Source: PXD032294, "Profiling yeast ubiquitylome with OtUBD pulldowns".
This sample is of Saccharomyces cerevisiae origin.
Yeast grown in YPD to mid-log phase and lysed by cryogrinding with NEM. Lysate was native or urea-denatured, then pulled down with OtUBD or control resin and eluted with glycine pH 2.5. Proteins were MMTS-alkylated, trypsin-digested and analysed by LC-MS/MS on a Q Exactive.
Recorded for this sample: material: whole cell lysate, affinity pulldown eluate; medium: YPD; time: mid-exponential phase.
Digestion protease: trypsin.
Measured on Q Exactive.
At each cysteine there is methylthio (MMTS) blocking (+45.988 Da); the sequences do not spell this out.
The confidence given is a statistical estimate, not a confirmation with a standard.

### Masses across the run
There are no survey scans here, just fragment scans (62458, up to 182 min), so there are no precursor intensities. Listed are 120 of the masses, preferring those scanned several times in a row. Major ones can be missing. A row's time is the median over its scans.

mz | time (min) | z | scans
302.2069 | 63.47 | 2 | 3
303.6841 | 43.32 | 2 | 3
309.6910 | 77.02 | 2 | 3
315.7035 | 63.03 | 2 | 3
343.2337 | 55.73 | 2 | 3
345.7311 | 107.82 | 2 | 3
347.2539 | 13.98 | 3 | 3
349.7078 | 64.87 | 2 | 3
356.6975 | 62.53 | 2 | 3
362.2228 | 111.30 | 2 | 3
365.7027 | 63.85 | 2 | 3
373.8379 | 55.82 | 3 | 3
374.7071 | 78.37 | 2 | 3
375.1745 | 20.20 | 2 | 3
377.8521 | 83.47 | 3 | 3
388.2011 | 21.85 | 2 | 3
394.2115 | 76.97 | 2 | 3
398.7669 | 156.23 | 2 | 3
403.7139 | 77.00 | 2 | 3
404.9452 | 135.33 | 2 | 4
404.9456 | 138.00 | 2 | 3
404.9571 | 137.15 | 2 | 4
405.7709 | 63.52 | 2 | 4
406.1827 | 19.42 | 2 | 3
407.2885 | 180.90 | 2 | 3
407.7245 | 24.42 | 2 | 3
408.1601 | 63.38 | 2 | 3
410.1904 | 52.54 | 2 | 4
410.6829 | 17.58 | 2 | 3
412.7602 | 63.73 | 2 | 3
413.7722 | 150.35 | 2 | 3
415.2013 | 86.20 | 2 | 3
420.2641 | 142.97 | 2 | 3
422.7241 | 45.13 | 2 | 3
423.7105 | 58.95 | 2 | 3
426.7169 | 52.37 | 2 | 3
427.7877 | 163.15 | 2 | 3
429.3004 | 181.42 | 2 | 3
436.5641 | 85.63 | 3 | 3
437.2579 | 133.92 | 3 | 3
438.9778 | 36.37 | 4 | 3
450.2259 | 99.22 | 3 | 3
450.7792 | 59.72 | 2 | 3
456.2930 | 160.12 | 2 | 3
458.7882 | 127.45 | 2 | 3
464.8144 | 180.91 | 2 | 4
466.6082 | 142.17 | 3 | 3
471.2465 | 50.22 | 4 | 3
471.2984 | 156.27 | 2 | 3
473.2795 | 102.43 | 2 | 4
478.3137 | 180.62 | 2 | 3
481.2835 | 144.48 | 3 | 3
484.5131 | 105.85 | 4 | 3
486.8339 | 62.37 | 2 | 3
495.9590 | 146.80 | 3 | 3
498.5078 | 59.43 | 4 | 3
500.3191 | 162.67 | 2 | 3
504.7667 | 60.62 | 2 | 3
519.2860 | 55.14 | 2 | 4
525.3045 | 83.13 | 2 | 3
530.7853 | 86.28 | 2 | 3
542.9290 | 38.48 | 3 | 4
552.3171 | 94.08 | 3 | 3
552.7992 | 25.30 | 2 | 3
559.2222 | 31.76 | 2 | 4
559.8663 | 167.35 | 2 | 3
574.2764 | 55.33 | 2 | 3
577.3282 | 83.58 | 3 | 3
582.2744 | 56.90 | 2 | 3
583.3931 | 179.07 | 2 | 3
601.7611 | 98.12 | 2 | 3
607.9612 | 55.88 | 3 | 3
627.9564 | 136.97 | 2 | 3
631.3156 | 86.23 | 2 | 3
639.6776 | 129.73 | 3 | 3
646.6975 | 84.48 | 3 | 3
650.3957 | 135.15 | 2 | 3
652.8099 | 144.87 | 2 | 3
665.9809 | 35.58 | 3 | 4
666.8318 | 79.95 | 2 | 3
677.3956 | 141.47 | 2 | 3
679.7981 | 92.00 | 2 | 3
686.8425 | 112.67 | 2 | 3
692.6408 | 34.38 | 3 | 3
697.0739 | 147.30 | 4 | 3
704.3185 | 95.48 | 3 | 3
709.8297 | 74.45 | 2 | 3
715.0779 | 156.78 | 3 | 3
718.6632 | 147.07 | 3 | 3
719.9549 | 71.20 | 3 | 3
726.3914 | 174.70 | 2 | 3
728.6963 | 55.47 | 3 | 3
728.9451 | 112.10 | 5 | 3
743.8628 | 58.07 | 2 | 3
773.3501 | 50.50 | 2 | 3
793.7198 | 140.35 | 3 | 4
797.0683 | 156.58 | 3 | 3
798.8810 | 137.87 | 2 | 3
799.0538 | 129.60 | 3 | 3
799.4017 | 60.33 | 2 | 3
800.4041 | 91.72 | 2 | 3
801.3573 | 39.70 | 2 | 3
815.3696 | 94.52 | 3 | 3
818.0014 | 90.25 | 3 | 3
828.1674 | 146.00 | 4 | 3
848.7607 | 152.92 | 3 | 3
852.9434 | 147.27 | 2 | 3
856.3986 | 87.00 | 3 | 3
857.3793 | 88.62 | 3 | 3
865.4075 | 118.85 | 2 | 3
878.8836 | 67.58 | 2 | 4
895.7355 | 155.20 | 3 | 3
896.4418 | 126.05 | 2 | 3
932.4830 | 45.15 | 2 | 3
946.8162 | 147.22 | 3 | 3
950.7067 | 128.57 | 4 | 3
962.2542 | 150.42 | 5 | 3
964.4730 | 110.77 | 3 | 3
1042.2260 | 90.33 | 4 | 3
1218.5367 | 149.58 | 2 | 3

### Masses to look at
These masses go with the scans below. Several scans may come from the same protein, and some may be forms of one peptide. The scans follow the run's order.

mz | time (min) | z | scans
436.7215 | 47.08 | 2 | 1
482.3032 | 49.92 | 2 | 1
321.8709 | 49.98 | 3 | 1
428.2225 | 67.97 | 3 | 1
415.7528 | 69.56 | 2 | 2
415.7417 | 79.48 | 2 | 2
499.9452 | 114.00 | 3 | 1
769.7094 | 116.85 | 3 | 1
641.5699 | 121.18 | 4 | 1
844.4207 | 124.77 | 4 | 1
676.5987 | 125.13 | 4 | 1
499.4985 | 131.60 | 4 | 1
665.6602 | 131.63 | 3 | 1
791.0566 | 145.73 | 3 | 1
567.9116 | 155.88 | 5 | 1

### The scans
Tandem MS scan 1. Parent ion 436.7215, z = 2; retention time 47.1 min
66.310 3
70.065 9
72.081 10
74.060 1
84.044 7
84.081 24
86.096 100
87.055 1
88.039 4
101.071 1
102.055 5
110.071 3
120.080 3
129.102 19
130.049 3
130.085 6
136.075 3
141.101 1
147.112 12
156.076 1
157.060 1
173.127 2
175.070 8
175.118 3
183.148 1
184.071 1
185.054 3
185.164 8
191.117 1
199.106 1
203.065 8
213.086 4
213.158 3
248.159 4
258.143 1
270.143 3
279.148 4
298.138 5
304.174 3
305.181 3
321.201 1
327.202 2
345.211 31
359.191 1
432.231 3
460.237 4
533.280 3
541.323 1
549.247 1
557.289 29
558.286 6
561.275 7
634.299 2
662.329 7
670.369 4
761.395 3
Marked peaks: y1 = 147.112; y2 = 248.159; y3 = 345.211; y4 = 460.237; y5 = 557.289; y5^2+ = 279.148; y6 = 670.369; b2 = 203.065; y1-H2O = 129.102; y1-NH3 = 130.085; y3-H2O = 327.202; y5-H2O^2+ = 270.143; b2-H2O = 185.054; b3-H2O = 298.138; a1 = 88.039; a2 = 175.070; internal-PT = 199.106; internal-PD = 213.086; immonium P = 70.065; immonium T = 74.060; immonium K-NH3 = 84.081; immonium L/I = 86.096
Proposed peptide: DSLPDPTK
Confidence: 99%

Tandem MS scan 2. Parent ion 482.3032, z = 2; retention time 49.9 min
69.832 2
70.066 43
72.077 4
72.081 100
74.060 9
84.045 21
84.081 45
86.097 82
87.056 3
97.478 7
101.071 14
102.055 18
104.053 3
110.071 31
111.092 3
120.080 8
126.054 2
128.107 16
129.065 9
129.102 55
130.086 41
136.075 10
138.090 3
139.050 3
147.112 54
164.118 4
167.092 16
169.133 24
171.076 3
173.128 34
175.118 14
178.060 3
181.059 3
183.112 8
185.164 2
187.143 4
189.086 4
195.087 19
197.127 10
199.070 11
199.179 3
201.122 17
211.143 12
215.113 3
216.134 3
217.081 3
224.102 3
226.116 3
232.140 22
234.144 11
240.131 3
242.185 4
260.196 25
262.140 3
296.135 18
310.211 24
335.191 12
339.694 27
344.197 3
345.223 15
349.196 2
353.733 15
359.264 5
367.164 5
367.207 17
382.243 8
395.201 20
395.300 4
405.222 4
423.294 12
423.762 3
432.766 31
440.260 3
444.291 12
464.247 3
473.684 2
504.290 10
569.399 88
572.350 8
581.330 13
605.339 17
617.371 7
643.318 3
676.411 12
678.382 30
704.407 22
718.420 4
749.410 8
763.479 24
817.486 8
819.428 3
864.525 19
Marked peaks: y1 = 147.112; y2 = 260.196; y3 = 359.264; y5 = 569.399; y6^2+ = 353.733; y7 = 763.479; y7^2+ = 382.243; y8 = 864.525; y8^2+ = 432.766; b2 = 201.122; b4 = 395.201; b6 = 605.339; b7 = 704.407; b8 = 817.486; y1-H2O = 129.102; y1-NH3 = 130.086; y2-H2O = 242.185; y6-NH3^2+ = 345.223; y8-H2O^2+ = 423.762; b2-H2O = 183.112; b3-H2O = 240.131; a2 = 173.128; a4 = 367.207; a7 = 676.411; internal-GH-CO = 167.092; internal-GH = 195.087; internal-PL = 211.143; internal-TGH = 296.135; internal-PLV = 310.211; internal-GHPL = 405.222; internal-PLVL = 423.294; immonium P = 70.066; immonium V = 72.081; immonium T = 74.060; immonium K-NH3 = 84.081; immonium L/I = 86.097; immonium H = 110.071
Proposed peptide: VTGHPLVLK
Confidence: 99%

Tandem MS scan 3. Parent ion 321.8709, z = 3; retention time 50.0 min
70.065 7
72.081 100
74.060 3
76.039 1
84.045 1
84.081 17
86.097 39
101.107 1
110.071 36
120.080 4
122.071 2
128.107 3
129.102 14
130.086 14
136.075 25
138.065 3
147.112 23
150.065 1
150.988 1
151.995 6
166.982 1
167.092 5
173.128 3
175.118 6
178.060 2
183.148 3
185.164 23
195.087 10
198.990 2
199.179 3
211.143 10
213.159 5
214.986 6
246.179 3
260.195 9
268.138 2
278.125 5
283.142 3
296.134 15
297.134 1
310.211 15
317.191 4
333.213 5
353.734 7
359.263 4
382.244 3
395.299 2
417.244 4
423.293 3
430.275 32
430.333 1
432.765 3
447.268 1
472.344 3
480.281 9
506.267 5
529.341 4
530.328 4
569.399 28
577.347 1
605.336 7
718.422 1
The same neutral mass as scan 2, in a different charge state and at about the same time. Shared peaks include scan 2's b6, y1, y2, y3, y5, y6^2+, y7^2+ and y8^2+.
Marked peaks: y1 = 147.112; y1^2+ = 74.060; y2 = 260.195; y3 = 359.263; y4 = 472.344; y5 = 569.399; y6^2+ = 353.734; y7^2+ = 382.244; y8^2+ = 432.765; b6 = 605.336; y1-H2O = 129.102; y1-NH3 = 130.086; a2 = 173.128; a6 = 577.347; internal-GH-CO = 167.092; internal-PL-CO = 183.148; internal-LV-CO = 185.164; internal-GH = 195.087; internal-PL = 211.143; internal-LV = 213.159; internal-TGH-H2O = 278.125; internal-TGH = 296.134; internal-PLV = 310.211; internal-PLVL = 423.293; internal-HPLV = 447.268; immonium P = 70.065; immonium V = 72.081; immonium K-NH3 = 84.081; immonium L/I = 86.097; immonium K = 101.107; immonium H = 110.071
Proposed peptide: VTGHPLVLK
Confidence: 99%

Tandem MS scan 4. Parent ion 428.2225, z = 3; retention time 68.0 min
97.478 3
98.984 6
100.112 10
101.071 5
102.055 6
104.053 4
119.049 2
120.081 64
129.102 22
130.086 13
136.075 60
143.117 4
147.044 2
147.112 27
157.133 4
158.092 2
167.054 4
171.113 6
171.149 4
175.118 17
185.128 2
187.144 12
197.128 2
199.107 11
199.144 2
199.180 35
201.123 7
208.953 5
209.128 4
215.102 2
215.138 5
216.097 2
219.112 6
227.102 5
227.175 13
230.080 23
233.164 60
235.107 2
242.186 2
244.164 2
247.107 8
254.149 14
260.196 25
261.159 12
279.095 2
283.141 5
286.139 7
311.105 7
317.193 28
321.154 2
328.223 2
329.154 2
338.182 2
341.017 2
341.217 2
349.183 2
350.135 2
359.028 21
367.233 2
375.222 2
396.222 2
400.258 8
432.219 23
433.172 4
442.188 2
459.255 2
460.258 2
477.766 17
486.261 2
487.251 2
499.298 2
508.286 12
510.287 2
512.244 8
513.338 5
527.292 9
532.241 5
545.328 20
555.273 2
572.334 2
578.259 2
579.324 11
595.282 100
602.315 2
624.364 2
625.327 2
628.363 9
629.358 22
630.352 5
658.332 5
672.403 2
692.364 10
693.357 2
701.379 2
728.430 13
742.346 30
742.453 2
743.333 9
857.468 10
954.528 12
Marked peaks: y1 = 175.118; y3 = 349.183; y4 = 512.244; y5 = 625.327; b3 = 329.154; b5 = 527.292; b6 = 658.332; y1-NH3 = 158.092; b6-NH3^2+ = 321.154; a5 = 499.298; immonium M = 104.053; immonium Y = 136.075
Proposed peptide: RGDVVMIYSSR
Confidence: 90%

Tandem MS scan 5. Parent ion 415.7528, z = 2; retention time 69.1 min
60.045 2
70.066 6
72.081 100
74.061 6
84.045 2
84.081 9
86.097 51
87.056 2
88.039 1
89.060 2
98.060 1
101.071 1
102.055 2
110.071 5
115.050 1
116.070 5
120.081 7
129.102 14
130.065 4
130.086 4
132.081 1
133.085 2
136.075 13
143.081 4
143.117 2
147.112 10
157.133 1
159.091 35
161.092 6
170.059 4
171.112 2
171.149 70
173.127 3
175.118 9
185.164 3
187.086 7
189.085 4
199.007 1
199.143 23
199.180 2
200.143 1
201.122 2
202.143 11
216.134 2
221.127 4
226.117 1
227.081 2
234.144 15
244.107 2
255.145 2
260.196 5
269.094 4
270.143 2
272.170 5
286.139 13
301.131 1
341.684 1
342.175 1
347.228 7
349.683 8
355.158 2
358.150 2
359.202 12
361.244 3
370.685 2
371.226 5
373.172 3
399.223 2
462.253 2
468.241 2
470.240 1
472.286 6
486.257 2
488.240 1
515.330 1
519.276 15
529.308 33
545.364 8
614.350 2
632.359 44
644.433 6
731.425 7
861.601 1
Marked peaks: y1 = 147.112; y2 = 234.144; y3 = 347.228; y4 = 462.253; y5 = 519.276; y6 = 632.359; y7 = 731.425; b2 = 199.143; y1-H2O = 129.102; y1-NH3 = 130.086; y2-H2O = 216.134; y6-H2O = 614.350; a2 = 171.149; internal-LG-CO = 143.117; internal-LG = 171.112; internal-LS-CO = 173.127; internal-LS = 201.122; internal-LGD = 286.139; internal-GDLS = 373.172; internal-LGDL = 399.223; immonium S = 60.045; immonium V = 72.081; immonium K-NH3 = 84.081; immonium L/I = 86.097; immonium D = 88.039
Proposed peptide: VVLGDLSK
Confidence: 99%
Further peaks fit a co-eluting peptide: GGWGISPR/2 at m/z 415.22, with b2 = 115.050; y1 = 175.118; y2 = 272.170; b3 = 301.131; b4 = 358.150; y3 = 359.202; y4 = 472.286; y5 = 529.308

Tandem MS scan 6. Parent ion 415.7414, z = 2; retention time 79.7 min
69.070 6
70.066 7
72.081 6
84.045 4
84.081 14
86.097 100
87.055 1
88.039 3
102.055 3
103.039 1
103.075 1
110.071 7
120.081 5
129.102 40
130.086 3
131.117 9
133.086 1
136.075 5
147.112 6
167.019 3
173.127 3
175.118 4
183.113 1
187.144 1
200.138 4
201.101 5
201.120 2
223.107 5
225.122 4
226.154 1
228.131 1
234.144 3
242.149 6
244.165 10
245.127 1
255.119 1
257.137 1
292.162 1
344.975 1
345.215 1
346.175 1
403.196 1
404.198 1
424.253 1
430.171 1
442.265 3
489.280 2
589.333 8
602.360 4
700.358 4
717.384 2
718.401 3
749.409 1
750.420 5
Marked peaks: y1 = 147.112; y2 = 244.165; y3 = 345.215; y4 = 442.265; y5 = 589.333; y6 = 717.384; b2 = 242.149; y1-H2O = 129.102; y1-NH3 = 130.086; y2-H2O = 226.154; y4-H2O = 424.253; y6-NH3 = 700.358; b2-NH3 = 225.122; internal-FP = 245.127; internal-FPT = 346.175; immonium P = 70.066; immonium Q-NH3 = 84.045; immonium K-NH3 = 84.081; immonium L/I = 86.097; immonium F = 120.081
Proposed peptide: LQFPTPK
Confidence: 99%

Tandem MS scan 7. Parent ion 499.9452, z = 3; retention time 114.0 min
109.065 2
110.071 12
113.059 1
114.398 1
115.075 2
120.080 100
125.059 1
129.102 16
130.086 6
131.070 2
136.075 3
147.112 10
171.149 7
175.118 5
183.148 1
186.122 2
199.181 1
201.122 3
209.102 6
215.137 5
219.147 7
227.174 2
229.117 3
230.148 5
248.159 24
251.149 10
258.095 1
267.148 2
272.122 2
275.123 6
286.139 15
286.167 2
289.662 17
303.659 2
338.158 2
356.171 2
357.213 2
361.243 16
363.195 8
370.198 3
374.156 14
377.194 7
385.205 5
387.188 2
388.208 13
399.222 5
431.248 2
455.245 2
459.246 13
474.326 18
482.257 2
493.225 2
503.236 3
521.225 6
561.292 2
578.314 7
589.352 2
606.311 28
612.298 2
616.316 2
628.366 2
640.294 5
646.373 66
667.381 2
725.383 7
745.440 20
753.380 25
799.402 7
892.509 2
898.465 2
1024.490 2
Marked peaks: y1 = 147.112; y2 = 248.159; y3 = 361.243; y4 = 474.326; y5 = 589.352; y6 = 646.373; y7 = 745.440; y8 = 892.509; b2 = 251.149; b3 = 388.208; b4 = 459.246; b5 = 606.311; b5^2+ = 303.659; b6 = 753.380; b6^2+ = 377.194; b9 = 1024.490; y1-H2O = 129.102; y1-NH3 = 130.086; y2-H2O = 230.148; y6-H2O = 628.366; b3-H2O = 370.198; a4 = 431.248; a5 = 578.314; a6 = 725.383; internal-IL-CO = 199.181; internal-DI-CO = 201.122; internal-HA = 209.102; internal-LT = 215.137; internal-IL = 227.174; internal-DI = 229.117; internal-VGD = 272.122; internal-HH = 275.123; internal-GDI = 286.139; internal-HAF = 356.171; internal-VGDI = 385.205; internal-GDIL = 399.222; internal-HHAF = 493.225; internal-HAFF = 503.236; immonium H = 110.071; immonium F = 120.080
Proposed peptide: LHHAFFVGDILTK
Confidence: 99%

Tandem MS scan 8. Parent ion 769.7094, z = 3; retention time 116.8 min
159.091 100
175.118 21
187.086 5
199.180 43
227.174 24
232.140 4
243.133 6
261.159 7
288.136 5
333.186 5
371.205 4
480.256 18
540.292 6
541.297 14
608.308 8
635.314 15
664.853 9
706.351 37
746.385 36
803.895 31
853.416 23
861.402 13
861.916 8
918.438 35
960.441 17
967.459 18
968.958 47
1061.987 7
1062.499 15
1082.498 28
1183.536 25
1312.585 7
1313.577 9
Marked peaks: y1 = 175.118; y5 = 635.314; y8^2+ = 480.256; y10^2+ = 608.308; y11^2+ = 664.853; y12^2+ = 746.385; y13^2+ = 803.895; y14^2+ = 861.402; y15^2+ = 918.438; y16^2+ = 968.958; y17^2+ = 1061.987; b3 = 371.205; y16-NH3^2+ = 960.441; immonium W = 159.091
Proposed peptide: ALWTNDDYLQQPARPSFER
Confidence: 99%

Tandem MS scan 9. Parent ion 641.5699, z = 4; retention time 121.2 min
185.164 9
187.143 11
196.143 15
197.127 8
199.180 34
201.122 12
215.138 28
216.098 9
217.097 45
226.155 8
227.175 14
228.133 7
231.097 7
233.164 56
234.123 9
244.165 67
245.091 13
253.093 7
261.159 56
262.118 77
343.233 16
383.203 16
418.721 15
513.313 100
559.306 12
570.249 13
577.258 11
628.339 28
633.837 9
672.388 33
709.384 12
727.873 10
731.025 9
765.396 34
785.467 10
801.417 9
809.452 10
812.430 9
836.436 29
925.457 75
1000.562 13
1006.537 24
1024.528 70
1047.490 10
Marked peaks: y4 = 513.313; y5 = 628.339; y6 = 765.396; y6^2+ = 383.203; y7 = 836.436; y7^2+ = 418.721; y9 = 1006.537; y13^2+ = 727.873; b2 = 262.118; b2-NH3 = 245.091; a2 = 234.123
Proposed peptide: FNLTENDKFTM[Oxidation]LSGIAHDPIQR
Confidence: 90%
Further peaks fit a co-eluting peptide: IINKPNELSQILTVDPK/3 at m/z 641.37, with b2 = 227.175; y2 = 244.165; y5 = 559.306; y6 = 672.388; b7 = 809.452; y9 = 1000.562

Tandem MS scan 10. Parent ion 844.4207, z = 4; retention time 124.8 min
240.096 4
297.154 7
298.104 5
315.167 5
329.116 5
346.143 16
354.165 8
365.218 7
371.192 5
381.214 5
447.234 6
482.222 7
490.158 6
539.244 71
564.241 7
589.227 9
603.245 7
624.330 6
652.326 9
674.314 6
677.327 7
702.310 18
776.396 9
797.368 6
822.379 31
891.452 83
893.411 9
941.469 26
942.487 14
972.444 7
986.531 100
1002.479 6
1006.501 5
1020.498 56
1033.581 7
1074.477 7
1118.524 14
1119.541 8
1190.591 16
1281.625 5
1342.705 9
Marked peaks: y3 = 447.234; y6 = 822.379; y7 = 893.411; y8 = 1006.501; y28^3+ = 1020.498; b3 = 315.167; y5-H2O^2+ = 354.165; b3-H2O = 297.154
Proposed peptide: INSIAIQENGTIEGGKLDNGEDVLAPYDHYK isolated at M+1
Confidence: 50%

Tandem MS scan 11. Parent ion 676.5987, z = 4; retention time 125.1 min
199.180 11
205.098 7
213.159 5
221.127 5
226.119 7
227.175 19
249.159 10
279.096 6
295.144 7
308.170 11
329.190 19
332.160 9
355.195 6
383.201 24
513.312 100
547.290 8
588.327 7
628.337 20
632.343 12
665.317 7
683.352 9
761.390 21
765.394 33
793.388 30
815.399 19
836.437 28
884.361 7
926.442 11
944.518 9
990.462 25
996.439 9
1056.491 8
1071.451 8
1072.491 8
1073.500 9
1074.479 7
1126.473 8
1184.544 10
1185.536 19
Against scan 9, the neutral mass is about 140.12 Da heavier. Shared peaks include that scan's y4, y5, y6, y6^2+ and y7.
Marked peaks: y4 = 513.312; y5 = 628.337; y6 = 765.394; y6^2+ = 383.201; y7 = 836.437; y10^2+ = 547.290; b5 = 632.343; b6 = 761.390; b8 = 990.462; b5-NH3^2+ = 308.170; internal-MLS = 332.160
Proposed peptide: RFNLTENDKFTMLSGIAHDPIQR
Confidence: 90%

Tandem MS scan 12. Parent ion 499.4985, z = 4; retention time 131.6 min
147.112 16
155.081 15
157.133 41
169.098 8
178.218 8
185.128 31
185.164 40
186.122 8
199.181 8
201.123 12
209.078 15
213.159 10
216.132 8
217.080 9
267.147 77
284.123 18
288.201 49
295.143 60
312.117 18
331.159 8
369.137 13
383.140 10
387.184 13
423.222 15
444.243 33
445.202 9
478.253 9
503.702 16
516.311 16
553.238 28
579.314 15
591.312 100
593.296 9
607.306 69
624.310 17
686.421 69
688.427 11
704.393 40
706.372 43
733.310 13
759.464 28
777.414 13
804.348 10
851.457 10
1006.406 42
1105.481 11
Marked peaks: y1 = 147.112; y3 = 383.140; y6 = 733.310; y7 = 804.348; y9 = 1006.406; y9^2+ = 503.702; y10 = 1105.481; y10^2+ = 553.238; b2 = 216.132; b3 = 331.159; b4 = 444.243; b5 = 607.306; b6 = 706.372; b7 = 777.414; a5 = 579.314
Proposed peptide: KSDIYVAIVSDAHNVCSK
Confidence: 99%
Further peaks fit a co-eluting peptide: FFIPAFEK/2 at m/z 499.77, with b2 = 295.143; y3 = 423.222; y5 = 591.312; y6 = 704.393; y7 = 851.457

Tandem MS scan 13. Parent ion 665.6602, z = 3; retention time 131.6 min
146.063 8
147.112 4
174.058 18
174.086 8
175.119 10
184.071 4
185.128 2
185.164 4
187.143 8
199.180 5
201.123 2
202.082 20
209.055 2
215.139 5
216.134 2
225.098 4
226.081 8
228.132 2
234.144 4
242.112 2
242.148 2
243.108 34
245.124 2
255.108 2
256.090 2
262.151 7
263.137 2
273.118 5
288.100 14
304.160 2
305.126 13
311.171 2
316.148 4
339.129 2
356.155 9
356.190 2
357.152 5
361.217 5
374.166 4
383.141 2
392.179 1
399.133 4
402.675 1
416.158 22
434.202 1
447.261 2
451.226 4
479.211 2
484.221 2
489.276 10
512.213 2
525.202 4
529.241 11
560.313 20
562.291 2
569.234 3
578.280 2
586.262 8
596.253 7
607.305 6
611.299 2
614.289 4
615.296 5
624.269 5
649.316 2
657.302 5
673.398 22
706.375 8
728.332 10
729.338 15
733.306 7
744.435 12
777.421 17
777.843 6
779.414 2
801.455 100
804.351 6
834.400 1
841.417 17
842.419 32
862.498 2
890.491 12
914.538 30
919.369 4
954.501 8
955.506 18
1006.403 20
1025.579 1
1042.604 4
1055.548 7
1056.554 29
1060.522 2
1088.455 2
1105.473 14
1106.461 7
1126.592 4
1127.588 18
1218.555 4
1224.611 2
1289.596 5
The same neutral mass as scan 12, in a different charge state and at about the same time. Shared peaks include that scan's b6, b7, y1, y3, y6, y7, y9 and y10.
Marked peaks: y1 = 147.112; y2 = 234.144; y3 = 383.141; y5 = 596.253; y6 = 733.306; y7 = 804.351; y7^2+ = 402.675; y8 = 919.369; y9 = 1006.403; y10 = 1105.473; y11 = 1218.555; y12 = 1289.596; b2 = 216.134; b5 = 607.305; b5^2+ = 304.160; b6 = 706.375; b7 = 777.421; b8 = 890.491; y10-NH3 = 1088.455; a8 = 862.498
Proposed peptide: KSDIYVAIVSDAHNVCSK
Confidence: 99%
Further peaks fit a co-eluting peptide: NSATILNYFER/2 at m/z 664.34, with y1 = 175.119; b2 = 202.082; b3 = 273.118; b4 = 374.166; y3 = 451.226; y4 = 614.289; y5 = 728.332; y6 = 841.417; y7 = 954.501; y8 = 1055.548; y9 = 1126.592

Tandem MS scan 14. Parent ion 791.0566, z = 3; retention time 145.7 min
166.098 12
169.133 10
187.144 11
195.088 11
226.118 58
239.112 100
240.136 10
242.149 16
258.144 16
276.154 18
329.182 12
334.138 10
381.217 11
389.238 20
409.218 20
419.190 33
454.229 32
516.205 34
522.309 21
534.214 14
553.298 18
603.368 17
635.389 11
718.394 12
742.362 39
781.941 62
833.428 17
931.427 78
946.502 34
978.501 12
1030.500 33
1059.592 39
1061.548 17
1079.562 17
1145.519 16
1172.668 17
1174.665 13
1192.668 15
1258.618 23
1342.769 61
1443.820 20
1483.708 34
Marked peaks: y8 = 931.427; y9 = 1030.500; y10 = 1145.519; y11 = 1258.618; y13 = 1483.708; y13^2+ = 742.362; b5 = 534.214; b5-H2O = 516.205; internal-SLQ = 329.182; internal-PQLD = 454.229; internal-PQLDV = 553.298
Proposed peptide: [Gln->pyro-Glu]-QATYSLQLPQLDVPHDSFSNK
Confidence: 90%
Further peaks fit a co-eluting peptide: HTGLLLLDDTILEK/2 at m/z 790.95, with b2 = 239.112; y2 = 276.154; y3 = 389.238; b4 = 409.218; y5 = 603.368; b6 = 635.389; y6 = 718.394; y7 = 833.428; y9 = 1059.592

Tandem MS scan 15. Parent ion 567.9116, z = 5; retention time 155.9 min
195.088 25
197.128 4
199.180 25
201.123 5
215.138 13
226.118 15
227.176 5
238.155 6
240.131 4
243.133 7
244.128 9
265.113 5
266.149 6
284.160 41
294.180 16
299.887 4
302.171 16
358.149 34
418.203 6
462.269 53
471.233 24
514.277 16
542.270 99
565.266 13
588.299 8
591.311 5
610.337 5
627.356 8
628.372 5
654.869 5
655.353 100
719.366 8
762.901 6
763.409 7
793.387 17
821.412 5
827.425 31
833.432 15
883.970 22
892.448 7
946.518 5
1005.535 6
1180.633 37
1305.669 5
Marked peaks: y2 = 294.180; y4 = 462.269; y5 = 591.311; y7 = 833.432; y8 = 946.518; y10 = 1180.633; y11^2+ = 654.869; y13^2+ = 762.901; y14^2+ = 827.425; y15^2+ = 883.970; b2 = 195.088; b3 = 358.149; b4 = 471.233; b5 = 542.270; b6 = 655.353; a5 = 514.277; a6 = 627.356; internal-TI-H2O = 197.128; internal-II-CO = 199.180; internal-IS = 201.123; internal-TI = 215.138; internal-II = 227.176; internal-IE = 243.133; internal-DK = 244.128; internal-IST-H2O = 284.160; internal-IST = 302.171; internal-PHIELE = 719.366; y13^2+ iso1 = 763.409
Proposed peptide: GHYLAIISTIIETDKPHIELEPAFK
Confidence: 99%

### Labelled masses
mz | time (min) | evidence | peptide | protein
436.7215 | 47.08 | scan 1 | DSLPDPTK | LYS2
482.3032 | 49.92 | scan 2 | VTGHPLVLK | GDI1
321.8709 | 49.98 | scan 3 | VTGHPLVLK | GDI1
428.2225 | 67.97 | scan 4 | RGDVVMIYSSR | LYS2
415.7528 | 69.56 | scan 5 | VVLGDLSK | LYS2
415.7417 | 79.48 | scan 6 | LQFPTPK | LYS2
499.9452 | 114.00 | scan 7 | LHHAFFVGDILTK | LYS2
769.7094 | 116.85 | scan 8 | ALWTNDDYLQQPARPSFER | GDI1
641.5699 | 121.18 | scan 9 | FNLTENDKFTM[Oxidation]LSGIAHDPIQR | LYS2
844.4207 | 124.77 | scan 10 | INSIAIQENGTIEGGKLDNGEDVLAPYDHYK isolated at M+1 (uncertain) | LYS2, if the peptide is right
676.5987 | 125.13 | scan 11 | RFNLTENDKFTMLSGIAHDPIQR | LYS2
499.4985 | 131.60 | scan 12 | KSDIYVAIVSDAHNVCSK | GDI1
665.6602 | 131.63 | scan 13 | KSDIYVAIVSDAHNVCSK | GDI1
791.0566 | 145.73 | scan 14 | [Gln->pyro-Glu]-QATYSLQLPQLDVPHDSFSNK | LYS2
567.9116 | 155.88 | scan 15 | GHYLAIISTIIETDKPHIELEPAFK | GDI1

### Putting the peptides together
- Scans 1, 4, 5, 6, 7, 9, 11 and 14: 8 peptides of L-2-aminoadipate reductase (LYS2, P07702). These scans cover residues 34-54, 221-228, 293-303, 448-470, 529-541, 821-827 and 1038-1045 of its 1392 residues. Scan 10 may belong here too.
- Scans 2, 3, 8, 12, 13 and 15: 4 peptides of Rab GDP-dissociation inhibitor (GDI1, P39958). These scans cover residues 198-216, 340-382 and 435-443 of its 451 residues.